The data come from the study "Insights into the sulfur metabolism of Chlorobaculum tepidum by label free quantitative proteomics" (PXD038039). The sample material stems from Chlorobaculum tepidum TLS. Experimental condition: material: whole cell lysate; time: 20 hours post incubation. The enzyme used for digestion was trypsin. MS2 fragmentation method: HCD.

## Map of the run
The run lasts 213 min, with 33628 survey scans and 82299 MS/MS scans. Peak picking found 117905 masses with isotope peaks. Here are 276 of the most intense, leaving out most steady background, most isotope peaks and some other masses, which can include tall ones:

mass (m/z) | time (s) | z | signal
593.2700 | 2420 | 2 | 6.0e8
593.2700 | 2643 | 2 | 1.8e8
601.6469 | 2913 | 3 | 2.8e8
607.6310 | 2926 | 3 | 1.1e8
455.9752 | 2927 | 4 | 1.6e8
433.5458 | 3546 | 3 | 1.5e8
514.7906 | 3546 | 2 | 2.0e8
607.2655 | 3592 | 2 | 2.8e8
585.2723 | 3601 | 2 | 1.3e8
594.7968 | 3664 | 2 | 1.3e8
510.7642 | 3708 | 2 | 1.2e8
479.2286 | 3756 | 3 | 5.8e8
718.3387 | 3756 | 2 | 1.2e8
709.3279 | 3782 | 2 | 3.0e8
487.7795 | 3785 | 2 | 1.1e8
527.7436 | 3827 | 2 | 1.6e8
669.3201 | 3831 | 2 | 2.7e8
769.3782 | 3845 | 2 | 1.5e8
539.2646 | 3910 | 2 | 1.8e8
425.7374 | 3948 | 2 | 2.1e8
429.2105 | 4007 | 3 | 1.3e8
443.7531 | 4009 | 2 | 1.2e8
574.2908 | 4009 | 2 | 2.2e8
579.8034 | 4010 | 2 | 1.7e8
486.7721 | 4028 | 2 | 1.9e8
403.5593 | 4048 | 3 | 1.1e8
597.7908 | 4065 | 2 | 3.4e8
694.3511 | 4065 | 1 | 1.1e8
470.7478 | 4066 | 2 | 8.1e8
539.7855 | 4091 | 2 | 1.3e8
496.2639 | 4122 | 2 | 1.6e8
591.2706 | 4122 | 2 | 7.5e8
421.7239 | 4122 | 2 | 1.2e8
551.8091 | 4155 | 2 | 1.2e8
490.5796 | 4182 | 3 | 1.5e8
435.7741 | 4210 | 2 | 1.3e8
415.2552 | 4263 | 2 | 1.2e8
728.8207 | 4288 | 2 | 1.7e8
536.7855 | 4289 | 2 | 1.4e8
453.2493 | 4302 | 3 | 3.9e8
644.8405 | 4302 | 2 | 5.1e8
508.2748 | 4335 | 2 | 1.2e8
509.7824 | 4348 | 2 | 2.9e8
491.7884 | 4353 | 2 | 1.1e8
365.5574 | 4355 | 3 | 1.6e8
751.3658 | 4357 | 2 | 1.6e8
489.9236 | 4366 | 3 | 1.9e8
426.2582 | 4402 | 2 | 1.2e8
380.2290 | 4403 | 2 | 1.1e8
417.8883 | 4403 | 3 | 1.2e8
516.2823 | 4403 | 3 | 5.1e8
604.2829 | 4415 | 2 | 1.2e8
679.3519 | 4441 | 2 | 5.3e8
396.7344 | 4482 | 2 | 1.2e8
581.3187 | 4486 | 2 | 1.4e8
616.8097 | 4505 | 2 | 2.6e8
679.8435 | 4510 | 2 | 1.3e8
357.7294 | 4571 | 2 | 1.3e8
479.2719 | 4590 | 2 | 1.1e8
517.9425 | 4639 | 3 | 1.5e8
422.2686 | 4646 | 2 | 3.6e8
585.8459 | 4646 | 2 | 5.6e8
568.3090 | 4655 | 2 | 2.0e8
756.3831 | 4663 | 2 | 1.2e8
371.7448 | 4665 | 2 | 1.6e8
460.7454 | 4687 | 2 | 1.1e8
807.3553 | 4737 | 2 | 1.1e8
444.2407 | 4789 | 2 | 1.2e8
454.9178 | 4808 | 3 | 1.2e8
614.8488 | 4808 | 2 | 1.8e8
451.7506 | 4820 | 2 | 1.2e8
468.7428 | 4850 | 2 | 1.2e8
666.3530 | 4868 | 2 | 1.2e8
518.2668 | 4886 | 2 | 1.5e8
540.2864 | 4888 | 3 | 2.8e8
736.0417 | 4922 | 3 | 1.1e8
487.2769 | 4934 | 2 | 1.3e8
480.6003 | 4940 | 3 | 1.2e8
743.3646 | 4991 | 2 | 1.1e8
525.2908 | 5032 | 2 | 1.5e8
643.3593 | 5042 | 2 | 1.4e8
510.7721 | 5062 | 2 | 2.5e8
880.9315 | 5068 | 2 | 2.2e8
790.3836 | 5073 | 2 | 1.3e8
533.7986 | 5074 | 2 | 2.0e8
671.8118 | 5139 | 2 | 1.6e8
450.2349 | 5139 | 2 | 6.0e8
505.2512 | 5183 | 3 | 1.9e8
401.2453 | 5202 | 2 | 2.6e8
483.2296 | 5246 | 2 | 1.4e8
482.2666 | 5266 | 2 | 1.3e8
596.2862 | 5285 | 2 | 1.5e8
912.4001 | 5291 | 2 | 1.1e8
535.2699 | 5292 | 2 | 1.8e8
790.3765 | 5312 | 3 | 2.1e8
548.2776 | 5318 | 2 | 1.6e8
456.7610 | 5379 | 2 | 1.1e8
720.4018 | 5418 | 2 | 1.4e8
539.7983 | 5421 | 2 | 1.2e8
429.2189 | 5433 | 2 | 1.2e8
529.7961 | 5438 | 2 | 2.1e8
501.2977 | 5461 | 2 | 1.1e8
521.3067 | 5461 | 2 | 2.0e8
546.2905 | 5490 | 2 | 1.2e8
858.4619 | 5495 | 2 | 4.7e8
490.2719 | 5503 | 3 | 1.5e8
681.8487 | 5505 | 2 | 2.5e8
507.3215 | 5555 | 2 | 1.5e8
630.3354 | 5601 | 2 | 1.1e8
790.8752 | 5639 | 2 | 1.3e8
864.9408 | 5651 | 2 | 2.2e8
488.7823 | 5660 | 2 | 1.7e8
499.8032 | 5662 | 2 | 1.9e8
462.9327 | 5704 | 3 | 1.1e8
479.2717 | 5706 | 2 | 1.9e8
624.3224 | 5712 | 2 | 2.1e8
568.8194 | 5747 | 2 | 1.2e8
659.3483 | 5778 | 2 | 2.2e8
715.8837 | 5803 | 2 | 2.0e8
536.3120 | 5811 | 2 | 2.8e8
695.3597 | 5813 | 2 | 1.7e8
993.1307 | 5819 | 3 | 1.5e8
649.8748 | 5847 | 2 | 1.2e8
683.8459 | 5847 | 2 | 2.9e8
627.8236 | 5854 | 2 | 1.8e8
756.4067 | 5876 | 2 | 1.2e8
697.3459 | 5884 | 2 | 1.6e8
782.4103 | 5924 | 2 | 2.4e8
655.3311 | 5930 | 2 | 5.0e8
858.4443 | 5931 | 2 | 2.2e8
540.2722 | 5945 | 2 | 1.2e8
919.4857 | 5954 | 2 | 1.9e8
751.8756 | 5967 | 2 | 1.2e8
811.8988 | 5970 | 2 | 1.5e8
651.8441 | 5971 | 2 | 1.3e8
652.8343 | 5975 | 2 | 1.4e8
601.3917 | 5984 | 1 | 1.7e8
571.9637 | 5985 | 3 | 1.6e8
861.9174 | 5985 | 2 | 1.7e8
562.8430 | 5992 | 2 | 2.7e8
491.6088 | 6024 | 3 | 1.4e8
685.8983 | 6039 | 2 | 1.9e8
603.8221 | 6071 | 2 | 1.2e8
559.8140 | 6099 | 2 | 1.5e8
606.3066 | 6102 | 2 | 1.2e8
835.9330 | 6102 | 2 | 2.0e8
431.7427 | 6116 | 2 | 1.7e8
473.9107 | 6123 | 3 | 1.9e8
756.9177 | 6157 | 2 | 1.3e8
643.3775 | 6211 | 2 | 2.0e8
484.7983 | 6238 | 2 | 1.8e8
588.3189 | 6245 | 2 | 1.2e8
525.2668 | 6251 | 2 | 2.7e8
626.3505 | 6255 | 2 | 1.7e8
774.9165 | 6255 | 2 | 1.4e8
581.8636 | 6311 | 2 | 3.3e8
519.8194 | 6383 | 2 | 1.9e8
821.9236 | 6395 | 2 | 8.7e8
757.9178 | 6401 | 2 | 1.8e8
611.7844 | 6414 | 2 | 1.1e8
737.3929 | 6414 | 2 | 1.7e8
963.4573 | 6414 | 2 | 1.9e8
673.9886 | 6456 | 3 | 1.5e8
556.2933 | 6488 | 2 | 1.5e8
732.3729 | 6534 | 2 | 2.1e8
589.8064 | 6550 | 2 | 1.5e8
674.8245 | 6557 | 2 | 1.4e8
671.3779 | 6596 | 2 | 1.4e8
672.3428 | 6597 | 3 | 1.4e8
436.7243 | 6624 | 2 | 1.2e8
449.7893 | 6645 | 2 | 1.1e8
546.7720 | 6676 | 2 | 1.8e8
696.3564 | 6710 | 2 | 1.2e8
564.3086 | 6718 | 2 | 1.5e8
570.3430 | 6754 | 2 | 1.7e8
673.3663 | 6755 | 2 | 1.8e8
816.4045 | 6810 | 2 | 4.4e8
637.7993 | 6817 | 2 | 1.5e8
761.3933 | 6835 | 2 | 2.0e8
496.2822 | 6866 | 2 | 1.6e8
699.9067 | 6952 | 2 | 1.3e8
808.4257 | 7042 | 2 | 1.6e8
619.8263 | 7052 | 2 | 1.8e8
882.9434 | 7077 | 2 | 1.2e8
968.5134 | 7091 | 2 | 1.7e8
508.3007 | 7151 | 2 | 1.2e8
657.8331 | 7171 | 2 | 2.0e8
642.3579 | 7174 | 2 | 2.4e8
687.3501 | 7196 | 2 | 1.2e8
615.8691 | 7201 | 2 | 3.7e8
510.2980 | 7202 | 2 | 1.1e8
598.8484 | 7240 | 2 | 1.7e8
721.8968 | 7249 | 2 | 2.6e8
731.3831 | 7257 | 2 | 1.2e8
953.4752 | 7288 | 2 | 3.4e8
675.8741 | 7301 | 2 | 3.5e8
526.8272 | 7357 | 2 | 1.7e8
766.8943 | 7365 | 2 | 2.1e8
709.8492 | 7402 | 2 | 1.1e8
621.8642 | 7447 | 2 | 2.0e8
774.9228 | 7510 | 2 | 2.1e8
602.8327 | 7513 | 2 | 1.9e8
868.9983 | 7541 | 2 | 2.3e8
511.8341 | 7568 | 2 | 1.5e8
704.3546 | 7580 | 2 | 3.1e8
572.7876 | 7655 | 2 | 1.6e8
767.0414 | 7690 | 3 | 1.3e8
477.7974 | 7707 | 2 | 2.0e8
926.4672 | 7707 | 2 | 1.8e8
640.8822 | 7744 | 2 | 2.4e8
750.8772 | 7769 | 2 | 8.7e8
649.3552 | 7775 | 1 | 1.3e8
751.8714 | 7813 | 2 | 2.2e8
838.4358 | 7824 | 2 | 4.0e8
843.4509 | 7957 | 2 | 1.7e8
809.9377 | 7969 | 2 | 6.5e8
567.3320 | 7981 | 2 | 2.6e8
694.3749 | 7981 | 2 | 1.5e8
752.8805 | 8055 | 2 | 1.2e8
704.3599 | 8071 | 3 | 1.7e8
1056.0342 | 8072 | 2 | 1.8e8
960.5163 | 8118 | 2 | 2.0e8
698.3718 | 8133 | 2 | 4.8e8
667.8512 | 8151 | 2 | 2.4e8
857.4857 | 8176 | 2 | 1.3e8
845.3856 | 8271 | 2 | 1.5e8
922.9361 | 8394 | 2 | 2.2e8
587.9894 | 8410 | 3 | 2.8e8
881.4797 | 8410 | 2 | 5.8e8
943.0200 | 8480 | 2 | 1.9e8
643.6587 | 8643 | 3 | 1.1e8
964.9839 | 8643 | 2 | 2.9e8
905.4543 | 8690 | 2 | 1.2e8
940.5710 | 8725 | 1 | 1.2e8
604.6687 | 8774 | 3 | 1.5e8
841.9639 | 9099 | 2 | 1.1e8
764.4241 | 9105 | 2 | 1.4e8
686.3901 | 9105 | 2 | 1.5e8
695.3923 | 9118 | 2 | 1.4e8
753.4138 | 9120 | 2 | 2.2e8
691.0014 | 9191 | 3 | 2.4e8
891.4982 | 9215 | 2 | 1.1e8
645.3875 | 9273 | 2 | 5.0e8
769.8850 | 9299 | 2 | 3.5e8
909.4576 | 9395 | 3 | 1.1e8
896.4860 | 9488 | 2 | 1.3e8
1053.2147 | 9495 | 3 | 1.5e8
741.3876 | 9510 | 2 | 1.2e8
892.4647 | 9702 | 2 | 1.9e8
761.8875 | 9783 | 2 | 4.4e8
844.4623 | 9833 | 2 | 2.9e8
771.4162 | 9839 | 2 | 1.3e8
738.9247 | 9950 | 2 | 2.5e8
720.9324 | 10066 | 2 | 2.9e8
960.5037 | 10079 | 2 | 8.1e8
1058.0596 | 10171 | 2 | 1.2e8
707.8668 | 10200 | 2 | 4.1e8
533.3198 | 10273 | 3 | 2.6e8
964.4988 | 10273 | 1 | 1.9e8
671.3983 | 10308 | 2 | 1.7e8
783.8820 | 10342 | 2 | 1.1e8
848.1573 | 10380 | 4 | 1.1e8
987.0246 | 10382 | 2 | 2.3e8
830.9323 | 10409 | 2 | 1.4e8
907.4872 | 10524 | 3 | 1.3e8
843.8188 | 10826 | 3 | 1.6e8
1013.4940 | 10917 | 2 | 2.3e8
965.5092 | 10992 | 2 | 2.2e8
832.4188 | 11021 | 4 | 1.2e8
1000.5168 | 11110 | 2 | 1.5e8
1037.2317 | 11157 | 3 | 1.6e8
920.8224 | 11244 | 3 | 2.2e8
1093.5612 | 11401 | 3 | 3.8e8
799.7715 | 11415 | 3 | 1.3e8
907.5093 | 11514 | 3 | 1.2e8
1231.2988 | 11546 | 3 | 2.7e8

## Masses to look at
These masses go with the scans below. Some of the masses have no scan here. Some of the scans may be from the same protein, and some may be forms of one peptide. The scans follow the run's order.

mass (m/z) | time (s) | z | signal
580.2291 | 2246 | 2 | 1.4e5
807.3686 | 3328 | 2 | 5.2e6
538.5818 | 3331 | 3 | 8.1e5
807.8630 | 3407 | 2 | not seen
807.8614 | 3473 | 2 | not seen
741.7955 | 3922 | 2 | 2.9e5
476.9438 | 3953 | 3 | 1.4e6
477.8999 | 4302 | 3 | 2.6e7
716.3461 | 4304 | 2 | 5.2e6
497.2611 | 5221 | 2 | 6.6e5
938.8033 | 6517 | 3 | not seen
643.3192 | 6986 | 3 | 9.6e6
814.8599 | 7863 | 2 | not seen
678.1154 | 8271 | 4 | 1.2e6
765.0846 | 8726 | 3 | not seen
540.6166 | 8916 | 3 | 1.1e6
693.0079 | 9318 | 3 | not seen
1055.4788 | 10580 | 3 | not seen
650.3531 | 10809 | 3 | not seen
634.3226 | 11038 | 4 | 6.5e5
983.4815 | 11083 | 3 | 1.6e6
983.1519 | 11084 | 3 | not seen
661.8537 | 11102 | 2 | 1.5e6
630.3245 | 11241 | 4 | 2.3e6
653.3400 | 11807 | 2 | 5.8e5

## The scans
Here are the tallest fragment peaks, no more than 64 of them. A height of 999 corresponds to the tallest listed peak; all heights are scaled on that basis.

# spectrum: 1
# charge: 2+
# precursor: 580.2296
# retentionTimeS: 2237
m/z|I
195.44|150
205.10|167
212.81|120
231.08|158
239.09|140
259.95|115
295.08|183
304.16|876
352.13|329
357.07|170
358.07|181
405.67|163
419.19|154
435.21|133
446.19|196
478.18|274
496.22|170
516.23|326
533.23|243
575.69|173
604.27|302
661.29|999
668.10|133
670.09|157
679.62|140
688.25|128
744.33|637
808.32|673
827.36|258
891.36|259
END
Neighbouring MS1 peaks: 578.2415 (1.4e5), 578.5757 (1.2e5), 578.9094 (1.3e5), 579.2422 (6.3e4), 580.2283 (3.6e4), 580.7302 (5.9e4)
Fragment matches: y2 +ER 304.16 | y3 +D 419.19 | y4 +N 533.23 | y5 +A 604.27 | y6 +G 661.29 | y7 +M(ox) 808.32 | y8++ +M(ox) 478.18 | b2 +GF 205.10 | b3 +M(ox) 352.13 | y7-CH4SO 744.33 | y8-CH4SO 891.36 | y8-CH4SO++ 446.19 | internal M(ox)M(ox) 295.08
Putative peptide: GFM(ox)M(ox)GANDER - high

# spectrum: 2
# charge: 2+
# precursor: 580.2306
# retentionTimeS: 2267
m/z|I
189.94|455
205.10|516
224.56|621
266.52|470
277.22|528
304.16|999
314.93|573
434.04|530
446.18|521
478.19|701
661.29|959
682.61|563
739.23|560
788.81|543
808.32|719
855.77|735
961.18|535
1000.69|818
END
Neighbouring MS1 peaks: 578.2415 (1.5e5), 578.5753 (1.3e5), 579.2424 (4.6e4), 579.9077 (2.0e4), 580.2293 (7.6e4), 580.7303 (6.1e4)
Same precursor as scan 1. Recurring here: scan 1's b2, y2, y6, y7 and y8++.
Fragment matches: y2 +ER 304.16 | y6 661.29 | y7 +M(ox) 808.32 | y8++ +M(ox) 478.19 | b2 +GF 205.10 | y8-CH4SO++ 446.18
Putative peptide: GFM(ox)M(ox)GANDER - fairly high

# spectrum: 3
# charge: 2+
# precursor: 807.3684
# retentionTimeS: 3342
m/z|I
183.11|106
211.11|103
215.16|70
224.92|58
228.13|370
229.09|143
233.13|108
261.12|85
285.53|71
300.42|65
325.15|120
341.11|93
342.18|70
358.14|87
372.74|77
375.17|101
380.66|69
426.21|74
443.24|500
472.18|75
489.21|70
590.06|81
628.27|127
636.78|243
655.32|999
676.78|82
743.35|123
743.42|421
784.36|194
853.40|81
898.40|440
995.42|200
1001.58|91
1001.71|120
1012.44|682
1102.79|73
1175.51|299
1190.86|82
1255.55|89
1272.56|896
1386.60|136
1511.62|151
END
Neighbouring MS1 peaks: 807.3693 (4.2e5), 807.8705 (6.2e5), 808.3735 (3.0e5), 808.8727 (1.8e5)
Fragment matches: y4 443.24 | y6 +PD 655.32 | y7 +E 784.36 | y8 +N 898.40 | y9 +N 1012.44 | y10 +Y 1175.51 | y11 +P 1272.56 | y11++ 636.78 | y12 +N 1386.60 | b2 +LN 228.13 | b3 +N 342.18 | y4-NH3 426.21 | y9-NH3 995.42 | y11-NH3++ 628.27 | b2-NH3 211.11 | b3-NH3 325.15 | internal NN 229.09 | internal PY-CO 233.13 | internal PY 261.12 | internal NPY 375.17 | internal NNPY 489.21
Putative peptide: LNNPYNNEPDNGPR - high

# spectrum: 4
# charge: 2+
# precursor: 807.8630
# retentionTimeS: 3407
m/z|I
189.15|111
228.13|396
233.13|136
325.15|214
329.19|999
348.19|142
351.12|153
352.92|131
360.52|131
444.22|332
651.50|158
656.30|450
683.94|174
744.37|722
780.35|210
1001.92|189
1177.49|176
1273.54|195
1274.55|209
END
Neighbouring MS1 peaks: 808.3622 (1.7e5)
Compared with scan 3, this peptide measures about 0.99 Da heavier. The peaks in common include that scan's b2. Moved by the same mass: scan 3's y4 to 444.22, y6 to 656.30, y11 to 1273.54.
Fragment matches: y3 +GPR 329.19 | y4 +N(deam) 444.22 | y6 +PD 656.30 | y11 1273.54 | b2 +LN 228.13 | b3-NH3 325.15 | y11 isotope 1274.55
Putative peptide: LNNPYNNEPDN(deam)GPR - fairly high

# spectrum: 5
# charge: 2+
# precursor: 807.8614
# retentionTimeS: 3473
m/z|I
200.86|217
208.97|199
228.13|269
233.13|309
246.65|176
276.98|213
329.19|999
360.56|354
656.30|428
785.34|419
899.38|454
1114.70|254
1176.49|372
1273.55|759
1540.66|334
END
The same precursor as scan 4. The peaks in common include that scan's b2, y3, y6 and y11.
Fragment matches: y3 +GPR 329.19 | y6 +PDN(deam) 656.30 | y7 +E 785.34 | y8 +N 899.38 | y10 +YN 1176.49 | y11 +P 1273.55 | b2 +LN 228.13
Putative peptide: LNNPYNNEPDN(deam)GPR - high

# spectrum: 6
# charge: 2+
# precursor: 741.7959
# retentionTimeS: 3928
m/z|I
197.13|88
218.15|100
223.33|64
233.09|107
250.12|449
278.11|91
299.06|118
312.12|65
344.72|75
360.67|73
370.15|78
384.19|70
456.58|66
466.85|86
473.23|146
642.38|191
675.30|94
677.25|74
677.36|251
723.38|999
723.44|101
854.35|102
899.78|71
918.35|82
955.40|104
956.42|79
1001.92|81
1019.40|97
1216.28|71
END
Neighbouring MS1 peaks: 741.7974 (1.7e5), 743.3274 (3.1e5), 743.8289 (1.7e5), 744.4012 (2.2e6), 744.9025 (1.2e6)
Fragment matches: none
Putative peptide: no peptide assigned

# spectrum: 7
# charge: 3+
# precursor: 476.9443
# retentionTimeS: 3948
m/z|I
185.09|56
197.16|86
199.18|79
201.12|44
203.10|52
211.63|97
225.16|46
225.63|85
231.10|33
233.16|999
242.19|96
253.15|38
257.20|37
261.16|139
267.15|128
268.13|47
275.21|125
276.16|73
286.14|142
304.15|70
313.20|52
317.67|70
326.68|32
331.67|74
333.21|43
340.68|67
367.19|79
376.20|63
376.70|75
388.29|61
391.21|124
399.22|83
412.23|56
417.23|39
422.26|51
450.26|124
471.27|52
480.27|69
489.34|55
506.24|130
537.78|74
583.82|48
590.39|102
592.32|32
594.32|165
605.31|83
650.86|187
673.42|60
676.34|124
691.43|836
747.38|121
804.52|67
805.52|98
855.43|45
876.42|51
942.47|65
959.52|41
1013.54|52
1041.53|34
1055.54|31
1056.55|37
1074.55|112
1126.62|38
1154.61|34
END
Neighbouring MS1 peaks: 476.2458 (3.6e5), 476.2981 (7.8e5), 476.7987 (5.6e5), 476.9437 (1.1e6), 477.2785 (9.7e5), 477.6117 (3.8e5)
Fragment matches: y3 +SVK 333.21 | y8 959.52 | y8++ 480.27 | y9 +D 1074.55 | y9++ 537.78 | y10++ +I 594.32 | y11++ +L 650.86 | b2 +KL 242.19 | b10++ 592.32 | y9-H2O 1056.55 | b2-NH3 225.16 | parent-NH3+++ 471.27
Putative peptide: KLIDQNRVESVK - high
Probably mixed in: FITTTLKK, charge 2, m/z 476.30; its peaks: b2 261.16 | y2 275.21 | y3 388.29 | y4 489.34 | y5 590.39 | y6 691.43 | y7 804.52

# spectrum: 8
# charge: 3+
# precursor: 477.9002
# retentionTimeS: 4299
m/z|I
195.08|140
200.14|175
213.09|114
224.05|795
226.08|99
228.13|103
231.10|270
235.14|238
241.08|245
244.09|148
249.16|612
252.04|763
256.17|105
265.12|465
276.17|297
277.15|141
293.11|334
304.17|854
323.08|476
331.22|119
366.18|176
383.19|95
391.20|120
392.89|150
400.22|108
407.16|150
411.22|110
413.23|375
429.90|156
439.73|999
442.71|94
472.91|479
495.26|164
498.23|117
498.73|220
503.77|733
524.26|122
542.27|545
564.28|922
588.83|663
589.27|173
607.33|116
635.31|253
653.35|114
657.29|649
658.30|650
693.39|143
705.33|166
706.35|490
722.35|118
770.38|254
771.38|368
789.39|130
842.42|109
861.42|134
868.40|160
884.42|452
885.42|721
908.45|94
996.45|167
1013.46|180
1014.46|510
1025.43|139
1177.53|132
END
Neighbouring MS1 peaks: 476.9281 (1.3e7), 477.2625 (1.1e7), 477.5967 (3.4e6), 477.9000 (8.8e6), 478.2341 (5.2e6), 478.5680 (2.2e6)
Fragment matches: y2 +TR 276.17 | y3 +H 413.23 | y4 +E 542.27 | y5 +D 657.29 | y6 +L 770.38 | y7 +N 884.42 | y7++ 442.71 | y8 +E 1013.46 | b3 +AAL 256.17 | y4-H2O 524.26 | y8-H2O++ 498.23
Putative peptide: AALYENLDEHTR - high

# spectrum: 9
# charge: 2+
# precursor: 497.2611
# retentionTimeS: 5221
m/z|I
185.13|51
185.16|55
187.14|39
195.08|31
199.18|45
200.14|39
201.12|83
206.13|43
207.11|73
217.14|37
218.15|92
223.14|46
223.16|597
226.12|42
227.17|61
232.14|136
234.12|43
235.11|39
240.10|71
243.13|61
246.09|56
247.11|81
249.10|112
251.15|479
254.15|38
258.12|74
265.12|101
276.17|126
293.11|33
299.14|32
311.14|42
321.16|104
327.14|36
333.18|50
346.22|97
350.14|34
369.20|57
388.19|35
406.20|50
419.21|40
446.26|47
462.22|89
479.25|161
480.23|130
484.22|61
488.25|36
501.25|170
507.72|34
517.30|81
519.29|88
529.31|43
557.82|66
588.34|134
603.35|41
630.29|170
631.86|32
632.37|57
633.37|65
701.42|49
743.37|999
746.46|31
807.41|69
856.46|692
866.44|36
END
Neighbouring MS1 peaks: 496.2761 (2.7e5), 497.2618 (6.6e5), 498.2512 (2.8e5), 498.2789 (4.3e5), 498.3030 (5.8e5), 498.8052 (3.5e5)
Fragment matches: y3 +YYR 501.25 | y4 +E 630.29 | y5 +L 743.37 | y6 +L 856.46 | b2 +HL 251.15 | y2-NH3 321.16 | y3-NH3 484.22 | b3-H2O 346.22 | a2 223.16 | parent-H2O++ 488.25 | internal LL-CO 199.18 | internal LL 227.17 | internal LE 243.13 | internal YY-CO 299.14 | internal YY 327.14
Putative peptide: HLLEYYR - high
Probably mixed in: EYLAALDAK, charge 2, m/z 497.27; its peaks: y2 218.15 | b2 293.11 | y3 333.18 | b3 406.20 | y4 446.26 | y5 517.30 | y6 588.34 | y7 701.42

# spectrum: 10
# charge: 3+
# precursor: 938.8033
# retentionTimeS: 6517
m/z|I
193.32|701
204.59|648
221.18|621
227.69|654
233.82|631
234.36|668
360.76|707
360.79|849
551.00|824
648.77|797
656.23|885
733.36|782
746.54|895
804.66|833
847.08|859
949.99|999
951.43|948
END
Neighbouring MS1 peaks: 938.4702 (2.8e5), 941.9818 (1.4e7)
Fragment matches: none
Putative peptide: no reliable match

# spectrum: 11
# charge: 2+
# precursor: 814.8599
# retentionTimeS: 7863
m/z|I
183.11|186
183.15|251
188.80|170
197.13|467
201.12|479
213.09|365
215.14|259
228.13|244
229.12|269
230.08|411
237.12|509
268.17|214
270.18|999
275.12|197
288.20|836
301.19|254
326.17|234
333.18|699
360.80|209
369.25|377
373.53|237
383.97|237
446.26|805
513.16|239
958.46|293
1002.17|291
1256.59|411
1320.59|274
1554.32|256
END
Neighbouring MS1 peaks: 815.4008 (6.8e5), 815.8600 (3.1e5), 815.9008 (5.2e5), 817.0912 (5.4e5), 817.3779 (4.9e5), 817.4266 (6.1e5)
Fragment matches: none
Putative peptide: unidentified

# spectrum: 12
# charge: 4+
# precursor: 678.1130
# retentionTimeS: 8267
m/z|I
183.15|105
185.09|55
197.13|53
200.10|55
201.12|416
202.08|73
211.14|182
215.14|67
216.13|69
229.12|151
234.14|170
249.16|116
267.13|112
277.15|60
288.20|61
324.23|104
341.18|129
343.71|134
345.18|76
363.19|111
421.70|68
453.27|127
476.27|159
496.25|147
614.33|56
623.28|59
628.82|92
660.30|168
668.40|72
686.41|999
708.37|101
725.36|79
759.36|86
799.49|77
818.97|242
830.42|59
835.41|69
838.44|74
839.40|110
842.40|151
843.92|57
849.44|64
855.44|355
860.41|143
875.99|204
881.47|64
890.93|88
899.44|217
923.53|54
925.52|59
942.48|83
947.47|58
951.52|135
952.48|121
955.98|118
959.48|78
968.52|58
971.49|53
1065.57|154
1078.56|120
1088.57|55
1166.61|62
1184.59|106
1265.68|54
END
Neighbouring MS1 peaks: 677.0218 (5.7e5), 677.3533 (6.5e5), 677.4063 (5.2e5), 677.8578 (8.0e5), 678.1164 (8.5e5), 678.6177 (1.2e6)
Fragment matches: y2 +SK 234.14 | y3 +E 363.19 | y4 +L 476.27 | y6 +PL 686.41 | y6++ 343.71 | y7 +I 799.49 | y14++ 818.97 | y15++ +N 875.99 | y16++ +V 925.52 | b2 +NS 202.08 | b6 660.30 | b7 +V 759.36 | b8 +T 860.41 | b9 +V 959.48 | b15++ 835.41 | b16++ +Q 899.44 | b17++ +L 955.98 | y2-H2O 216.13 | y3-H2O 345.18 | y6-H2O 668.40 | b4-H2O++ 200.10 | b8-H2O 842.40 | b8-H2O++ 421.70 | b16-NH3++ 890.93 | b17-NH3++ 947.47 | internal IP-CO 183.15 | internal PV 197.13 | internal VT 201.12 | internal IP 211.14 | internal EV 229.12 | internal LIP 324.23 | internal PLLE 453.27 | internal PVRDEQ 725.36
Putative peptide: NSSKNEVTVNPVRDEQLIPLLESK - high
Probably mixed in: GIDTIFYEQLR, charge 2, m/z 677.85; its peaks: y2 288.20 | y5 708.37 | y6 855.44 | y7 968.52 | y9 1184.59

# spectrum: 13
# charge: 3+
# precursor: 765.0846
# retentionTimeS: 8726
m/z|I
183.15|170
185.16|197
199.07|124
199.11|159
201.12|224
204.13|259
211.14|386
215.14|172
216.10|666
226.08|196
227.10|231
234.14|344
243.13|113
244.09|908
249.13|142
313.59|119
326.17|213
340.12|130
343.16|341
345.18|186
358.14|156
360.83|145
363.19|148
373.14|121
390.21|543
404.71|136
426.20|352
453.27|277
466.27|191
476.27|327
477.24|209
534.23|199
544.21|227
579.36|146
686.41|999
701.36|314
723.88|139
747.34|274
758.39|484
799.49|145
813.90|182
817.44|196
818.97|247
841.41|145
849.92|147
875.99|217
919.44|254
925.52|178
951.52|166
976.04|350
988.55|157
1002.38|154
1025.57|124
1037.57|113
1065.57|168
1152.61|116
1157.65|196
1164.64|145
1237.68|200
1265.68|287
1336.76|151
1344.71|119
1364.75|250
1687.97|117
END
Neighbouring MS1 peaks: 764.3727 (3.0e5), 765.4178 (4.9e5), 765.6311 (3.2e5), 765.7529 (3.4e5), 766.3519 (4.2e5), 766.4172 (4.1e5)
Compared with scan 12, the neutral mass is about 416.19 Da lighter. Shared peaks include that scan's y2, y3, y4, y6, y7, y14++, y15++ and y16++.
Fragment matches: y2 +SK 234.14 | y3 +E 363.19 | y4 +L 476.27 | y6 +PL 686.41 | y7 +I 799.49 | y14++ 818.97 | y15++ +N 875.99 | y16++ +V 925.52 | y17++ +T 976.04 | y18++ +V 1025.57 | b2 +NE 244.09 | b3 +V 343.16 | y3-H2O 345.18 | b2-H2O 226.08 | b4-H2O 426.20 | b19-NH3++ 1065.57 | a2 216.10 | internal DEQ 373.14 | internal PLLE 453.27
Putative peptide: NEVTVNPVRDEQLIPLLESK - high

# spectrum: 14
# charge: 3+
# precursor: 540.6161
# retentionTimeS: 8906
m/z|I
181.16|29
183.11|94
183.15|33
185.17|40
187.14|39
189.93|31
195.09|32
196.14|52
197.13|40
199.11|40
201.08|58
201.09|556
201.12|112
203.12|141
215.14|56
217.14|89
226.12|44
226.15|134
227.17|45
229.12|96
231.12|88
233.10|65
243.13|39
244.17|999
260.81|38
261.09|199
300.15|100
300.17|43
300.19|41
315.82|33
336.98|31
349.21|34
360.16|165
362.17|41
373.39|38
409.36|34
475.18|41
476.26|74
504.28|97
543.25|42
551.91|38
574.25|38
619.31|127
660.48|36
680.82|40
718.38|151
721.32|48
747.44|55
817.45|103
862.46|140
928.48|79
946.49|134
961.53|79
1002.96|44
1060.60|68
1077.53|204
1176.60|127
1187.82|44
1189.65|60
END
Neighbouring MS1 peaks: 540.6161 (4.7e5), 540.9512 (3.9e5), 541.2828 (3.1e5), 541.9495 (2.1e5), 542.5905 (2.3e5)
Fragment matches: y2 +PK 244.17 | y6 747.44 | y7 +D 862.46 | y8 +V 961.53 | y9 +V 1060.60 | y10 +E 1189.65 | b2 +AE 201.09 | b3 +V 300.15 | y2-H2O 226.15 | internal EVM 360.16 | internal VDF 362.17 | internal DFLK 504.28
Putative peptide: AEVMEVVDFLKDPK - high

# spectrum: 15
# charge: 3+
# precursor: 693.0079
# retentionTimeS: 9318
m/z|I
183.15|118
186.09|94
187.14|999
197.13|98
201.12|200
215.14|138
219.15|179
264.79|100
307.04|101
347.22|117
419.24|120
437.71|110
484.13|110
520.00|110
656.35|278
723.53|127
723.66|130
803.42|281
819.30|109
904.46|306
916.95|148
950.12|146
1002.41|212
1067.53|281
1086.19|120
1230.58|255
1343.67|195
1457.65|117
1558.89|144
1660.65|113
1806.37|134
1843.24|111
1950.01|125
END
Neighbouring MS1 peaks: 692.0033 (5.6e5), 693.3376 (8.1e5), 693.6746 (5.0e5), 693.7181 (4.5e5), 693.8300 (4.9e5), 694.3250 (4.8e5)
Fragment matches: y6 656.35 | y7 +F 803.42 | y8 +T 904.46 | y9 +Y 1067.53 | y10 +Y 1230.58 | y11 +L 1343.67 | b2 +TI 215.14 | b2-H2O 197.13 | a2 187.14 | internal SL 201.12
Putative peptide: TIM(ox)GLDSLYYTFSSHGIR - fairly high

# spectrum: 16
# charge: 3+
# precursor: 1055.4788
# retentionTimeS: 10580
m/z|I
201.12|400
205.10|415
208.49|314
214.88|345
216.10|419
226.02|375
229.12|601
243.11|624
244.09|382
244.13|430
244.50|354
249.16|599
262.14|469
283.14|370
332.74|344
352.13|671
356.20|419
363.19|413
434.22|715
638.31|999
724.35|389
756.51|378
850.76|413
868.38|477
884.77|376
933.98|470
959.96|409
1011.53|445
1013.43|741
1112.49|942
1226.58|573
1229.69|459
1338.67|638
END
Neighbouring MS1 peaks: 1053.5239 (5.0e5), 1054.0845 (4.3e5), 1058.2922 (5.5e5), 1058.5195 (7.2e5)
Fragment matches: y2 +DK 262.14 | y3 +T 363.19 | y4 +A 434.22 | y6 +GF 638.31 | y9 +EMD 1013.43 | y10 +V 1112.49 | y12 +LL 1338.67 | b2 +GF 205.10 | b3 +M(ox) 352.13 | y2-H2O 244.13 | internal GAN 243.11 | internal LNQ 356.20
Putative peptide: GFM(ox)MGANDERENTLNQLLVEMDGFATDK selected as M+2 - medium; GFMM(ox)GANDERENTLNQLLVEMDGFATDK selected as M+2 - very low
Positional isomers that this scan does not fully resolve.

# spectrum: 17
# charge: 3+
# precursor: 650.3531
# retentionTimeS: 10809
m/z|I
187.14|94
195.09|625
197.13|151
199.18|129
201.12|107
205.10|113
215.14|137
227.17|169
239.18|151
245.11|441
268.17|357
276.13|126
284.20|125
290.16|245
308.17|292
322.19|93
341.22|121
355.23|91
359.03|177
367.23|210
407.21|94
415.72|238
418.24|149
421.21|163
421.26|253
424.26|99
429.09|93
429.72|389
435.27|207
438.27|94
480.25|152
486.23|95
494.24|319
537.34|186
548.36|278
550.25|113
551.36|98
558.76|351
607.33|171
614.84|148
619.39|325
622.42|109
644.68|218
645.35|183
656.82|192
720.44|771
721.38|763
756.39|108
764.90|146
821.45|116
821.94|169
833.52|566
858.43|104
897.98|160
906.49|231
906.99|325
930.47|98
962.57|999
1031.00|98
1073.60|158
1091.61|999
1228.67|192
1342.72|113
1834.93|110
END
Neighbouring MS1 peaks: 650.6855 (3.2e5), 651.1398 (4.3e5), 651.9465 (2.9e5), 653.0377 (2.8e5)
Fragment matches: y2 +FR 322.19 | y3 +L 435.27 | y4 +I 548.36 | y5 +A 619.39 | y6 +T 720.44 | y7 +L 833.52 | y8 +E 962.57 | y9 +E 1091.61 | y10 +H 1228.67 | y10++ 614.84 | y11 +N 1342.72 | y12++ +W 764.90 | y13++ +L 821.45 | y15++ +GL 906.49 | b2 +HG 195.09 | b3 +L 308.17 | b4 +L 421.26 | b5 +W 607.33 | b6 +N 721.38 | b7++ +H 429.72 | b8++ +E 494.24 | b9++ +E 558.76 | y3-NH3 418.24 | y9-H2O 1073.60 | y12-NH3++ 756.39 | y15-NH3++ 897.98 | b3-H2O 290.16 | b7-NH3++ 421.21 | b9-NH3++ 550.25 | b11-H2O++ 656.82 | parent-NH3+++ 644.68 | internal LT-CO 187.14 | internal LT-H2O 197.13 | internal LL-CO 199.18 | internal LT 215.14 | internal LL 227.17 | internal GLL 284.20 | y15++ isotope 906.99
Putative peptide: HGLLWNHEELTAILFR - high

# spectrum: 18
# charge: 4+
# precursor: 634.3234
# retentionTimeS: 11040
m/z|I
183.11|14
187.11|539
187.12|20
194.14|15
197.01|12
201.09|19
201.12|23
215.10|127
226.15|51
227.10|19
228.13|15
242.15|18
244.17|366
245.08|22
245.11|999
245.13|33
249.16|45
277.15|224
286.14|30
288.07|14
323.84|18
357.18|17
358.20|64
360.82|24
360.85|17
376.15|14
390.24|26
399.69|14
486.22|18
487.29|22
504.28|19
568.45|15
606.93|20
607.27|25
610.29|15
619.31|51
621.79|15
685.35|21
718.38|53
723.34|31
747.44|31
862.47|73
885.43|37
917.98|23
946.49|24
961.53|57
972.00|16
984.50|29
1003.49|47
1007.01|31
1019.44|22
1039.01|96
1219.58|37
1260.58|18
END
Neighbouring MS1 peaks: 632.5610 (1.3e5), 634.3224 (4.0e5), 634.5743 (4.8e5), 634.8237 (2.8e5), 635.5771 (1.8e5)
Compared with scan 14, the neutral mass is about 914.44 Da heavier. Recurring here: scan 14's y2, y6, y7 and y8.
Fragment matches: y2 +PK 244.17 | y4 +KD 487.29 | y6 +FL 747.44 | y7 +D 862.47 | y8 +V 961.53 | y12++ 718.38 | y16++ 917.98 | b2 +DV 215.10 | b3 +A 286.14 | y2-H2O 226.15 | a2 187.11 | internal VAG 228.13 | internal AGL 242.15 | internal AGLD 357.18 | internal EVM(ox) 376.15 | internal DFLK 504.28
Putative peptide: DVAGLDEAKAEVM(ox)EVVDFLKDPK - fairly high

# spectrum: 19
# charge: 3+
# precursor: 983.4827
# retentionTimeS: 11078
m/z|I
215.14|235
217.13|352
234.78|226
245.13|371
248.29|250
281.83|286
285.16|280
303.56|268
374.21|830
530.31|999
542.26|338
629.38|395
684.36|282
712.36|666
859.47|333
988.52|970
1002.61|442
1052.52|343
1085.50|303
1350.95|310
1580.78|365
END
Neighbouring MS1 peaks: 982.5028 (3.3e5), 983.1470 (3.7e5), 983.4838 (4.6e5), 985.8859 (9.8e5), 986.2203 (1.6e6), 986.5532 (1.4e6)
Fragment matches: y4 374.21 | y6 +GV 530.31 | y7 +V 629.38 | y10 +EM(ox)F 1052.52 | b8 712.36 | y9-CH4SO 859.47 | y10-CH4SO 988.52 | a8 684.36 | internal ANV 285.16
Putative peptide: AVAGEANVPFFSISGSDFVEM(ox)FVGVGAAR selected as M+1 - low

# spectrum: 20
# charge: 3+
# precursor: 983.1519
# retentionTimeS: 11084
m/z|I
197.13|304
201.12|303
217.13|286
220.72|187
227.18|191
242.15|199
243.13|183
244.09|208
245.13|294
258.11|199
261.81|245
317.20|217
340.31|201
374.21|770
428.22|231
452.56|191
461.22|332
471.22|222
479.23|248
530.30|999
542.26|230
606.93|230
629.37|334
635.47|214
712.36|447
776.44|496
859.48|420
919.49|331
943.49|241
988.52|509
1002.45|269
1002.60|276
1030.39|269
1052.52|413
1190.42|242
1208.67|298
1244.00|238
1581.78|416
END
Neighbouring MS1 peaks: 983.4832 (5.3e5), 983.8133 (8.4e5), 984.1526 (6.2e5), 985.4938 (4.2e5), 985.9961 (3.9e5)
Fragment matches: y3 +AAR 317.20 | y4 +G 374.21 | y6 +GV 530.30 | y7 +V 629.37 | y8 +F 776.44 | y10 +EM(ox) 1052.52 | b3 +AVA 242.15 | b5 +GE 428.22 | b8 +ANV 712.36 | y9-CH4SO 859.48 | y10-CH4SO 988.52 | internal AGE 258.11 | internal PFFS 479.23
Putative peptide: AVAGEANVPFFSISGSDFVEM(ox)FVGVGAAR - fairly high

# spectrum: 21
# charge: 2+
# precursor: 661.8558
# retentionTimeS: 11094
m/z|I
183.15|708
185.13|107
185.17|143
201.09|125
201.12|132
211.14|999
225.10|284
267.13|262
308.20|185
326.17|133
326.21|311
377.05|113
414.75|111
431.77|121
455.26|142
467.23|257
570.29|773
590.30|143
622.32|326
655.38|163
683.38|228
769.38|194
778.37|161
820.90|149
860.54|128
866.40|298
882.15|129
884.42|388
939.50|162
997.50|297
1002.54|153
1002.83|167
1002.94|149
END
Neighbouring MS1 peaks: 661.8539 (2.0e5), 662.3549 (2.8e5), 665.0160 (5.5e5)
Fragment matches: y3 +PLP 326.21 | b6 622.32 | b7 +F 769.38 | b8 +D 884.42 | b9 +I 997.50 | y2-H2O 211.14 | y3-H2O 308.20 | y6-H2O 683.38 | b8-H2O 866.40 | internal DIP 326.17 | internal PPLF 455.26 | internal PPLFD 570.29
Putative peptide: QDAPPLFDIPLP - fairly high

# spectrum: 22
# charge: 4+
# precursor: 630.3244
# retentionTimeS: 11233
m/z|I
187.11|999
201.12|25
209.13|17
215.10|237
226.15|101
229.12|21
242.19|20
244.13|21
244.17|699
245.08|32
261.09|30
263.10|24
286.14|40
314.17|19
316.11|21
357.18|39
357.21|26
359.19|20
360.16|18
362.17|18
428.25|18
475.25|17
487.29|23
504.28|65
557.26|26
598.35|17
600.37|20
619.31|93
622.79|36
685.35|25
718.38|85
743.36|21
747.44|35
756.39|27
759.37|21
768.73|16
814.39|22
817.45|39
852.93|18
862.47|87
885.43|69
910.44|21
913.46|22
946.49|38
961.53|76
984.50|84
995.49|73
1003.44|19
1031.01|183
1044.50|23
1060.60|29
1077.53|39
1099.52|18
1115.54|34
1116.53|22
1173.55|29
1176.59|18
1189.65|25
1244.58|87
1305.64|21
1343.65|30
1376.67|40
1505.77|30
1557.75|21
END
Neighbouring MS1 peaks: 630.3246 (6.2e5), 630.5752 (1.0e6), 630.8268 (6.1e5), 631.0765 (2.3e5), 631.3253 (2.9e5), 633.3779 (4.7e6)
Against scan 18, the neutral mass is about 16.00 Da lighter. Shared peaks include that scan's b2, b3, y2, y4, y6, y7 and y8.
Fragment matches: y2 +PK 244.17 | y3 +D 359.19 | y4 +K 487.29 | y5 +L 600.37 | y6 +F 747.44 | y7 +D 862.47 | y8 +V 961.53 | y9 +V 1060.60 | y10 +E 1189.65 | y21+++ 768.73 | b2 +DV 215.10 | b3 +A 286.14 | b11 1099.52 | b15 1557.75 | y2-H2O 226.15 | a2 187.11 | internal LD-CO 201.12 | internal LD 229.12 | internal LK 242.19 | internal KD 244.13 | internal DE 245.08 | internal ME 261.09 | internal DF 263.10 | internal VVD 314.17 | internal DEA 316.11 | internal AGLD 357.18 | internal LKD 357.21 | internal EVM 360.16 | internal VDF 362.17 | internal KAEV 428.25 | internal VDFL 475.25 | internal DFLK 504.28
Putative peptide: DVAGLDEAKAEVMEVVDFLKDPK - high

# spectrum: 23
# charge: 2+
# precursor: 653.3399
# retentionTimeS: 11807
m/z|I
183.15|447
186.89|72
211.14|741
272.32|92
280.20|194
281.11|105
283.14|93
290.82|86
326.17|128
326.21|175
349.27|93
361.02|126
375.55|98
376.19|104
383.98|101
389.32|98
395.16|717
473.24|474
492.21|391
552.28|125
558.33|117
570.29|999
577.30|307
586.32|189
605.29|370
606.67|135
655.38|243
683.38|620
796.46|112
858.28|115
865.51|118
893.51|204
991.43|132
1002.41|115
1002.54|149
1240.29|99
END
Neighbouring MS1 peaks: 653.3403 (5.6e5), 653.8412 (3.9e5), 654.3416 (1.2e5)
Fragment matches: y3 +PLP 326.21 | b4 395.16 | b5 +P 492.21 | b6 +L 605.29 | y2-H2O 211.14 | y6-H2O 683.38 | y7-H2O 796.46 | y8-H2O 893.51 | a6 577.30 | internal DIP 326.17 | internal LFD 376.19 | internal PLFD 473.24 | internal PPLFD 570.29 | internal PLFDI 586.32
Putative peptide: (pyro)-QDAPPLFDIPLP - fairly high

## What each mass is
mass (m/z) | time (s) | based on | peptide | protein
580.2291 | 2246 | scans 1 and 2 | GFM(ox)M(ox)GANDER | ftsH-1
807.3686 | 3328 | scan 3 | LNNPYNNEPDNGPR | ftsH-1
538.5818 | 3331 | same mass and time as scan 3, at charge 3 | LNNPYNNEPDNGPR | ftsH-1
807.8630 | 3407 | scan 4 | LNNPYNNEPDN(deam)GPR | ftsH-1
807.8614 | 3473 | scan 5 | LNNPYNNEPDN(deam)GPR | ftsH-1
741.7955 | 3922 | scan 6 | unlabelled | -
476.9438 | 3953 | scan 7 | KLIDQNRVESVK | ftsH-1
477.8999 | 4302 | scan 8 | AALYENLDEHTR | ftsH-1
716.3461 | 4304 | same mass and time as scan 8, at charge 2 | AALYENLDEHTR | ftsH-1
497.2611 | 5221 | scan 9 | HLLEYYR | Manganese-dependent ADP-ribose/CDP-alcohol diphosphatase (Q8KAR4)
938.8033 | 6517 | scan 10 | unlabelled | -
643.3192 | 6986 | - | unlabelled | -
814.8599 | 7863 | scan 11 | unlabelled | -
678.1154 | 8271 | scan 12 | NSSKNEVTVNPVRDEQLIPLLESK | ftsH-1
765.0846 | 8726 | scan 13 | NEVTVNPVRDEQLIPLLESK | ftsH-1
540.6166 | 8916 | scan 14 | AEVMEVVDFLKDPK | ftsH-1
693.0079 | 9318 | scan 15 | TIM(ox)GLDSLYYTFSSHGIR | Manganese-dependent ADP-ribose/CDP-alcohol diphosphatase (Q8KAR4)
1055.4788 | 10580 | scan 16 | GFM(ox)MGANDERENTLNQLLVEMDGFATDK selected as M+2 (site uncertain) | ftsH-1
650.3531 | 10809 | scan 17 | HGLLWNHEELTAILFR | Manganese-dependent ADP-ribose/CDP-alcohol diphosphatase (Q8KAR4)
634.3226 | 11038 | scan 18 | DVAGLDEAKAEVM(ox)EVVDFLKDPK | ftsH-1
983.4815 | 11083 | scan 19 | AVAGEANVPFFSISGSDFVEM(ox)FVGVGAAR selected as M+1 (uncertain) | ftsH-1, if the peptide is right
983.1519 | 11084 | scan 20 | AVAGEANVPFFSISGSDFVEM(ox)FVGVGAAR | ftsH-1
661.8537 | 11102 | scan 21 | QDAPPLFDIPLP | Manganese-dependent ADP-ribose/CDP-alcohol diphosphatase (Q8KAR4)
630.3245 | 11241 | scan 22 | DVAGLDEAKAEVMEVVDFLKDPK | ftsH-1
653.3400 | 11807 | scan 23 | (pyro)-QDAPPLFDIPLP | Manganese-dependent ADP-ribose/CDP-alcohol diphosphatase (Q8KAR4)

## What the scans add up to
- Scans 1, 2, 3, 4, 5, 7, 8, 12, 13, 14, 16, 18, 20 and 22: 10 peptides of ATP-dependent zinc metalloprotease FtsH (ftsH-1, Q8KG41). These scans cover residues 8-21, 60-71, 107-130, 182-193, 198-220, 249-277 and 308-335 of its 706 residues. Scan 19 may belong here too.
- Scans 9, 15, 17, 21 and 23: 4 peptides of Manganese-dependent ADP-ribose/CDP-alcohol diphosphatase (CT2092, Q8KAR4). These scans cover residues 98-115, 137-143, 194-209 and 264-275 of its 275 residues.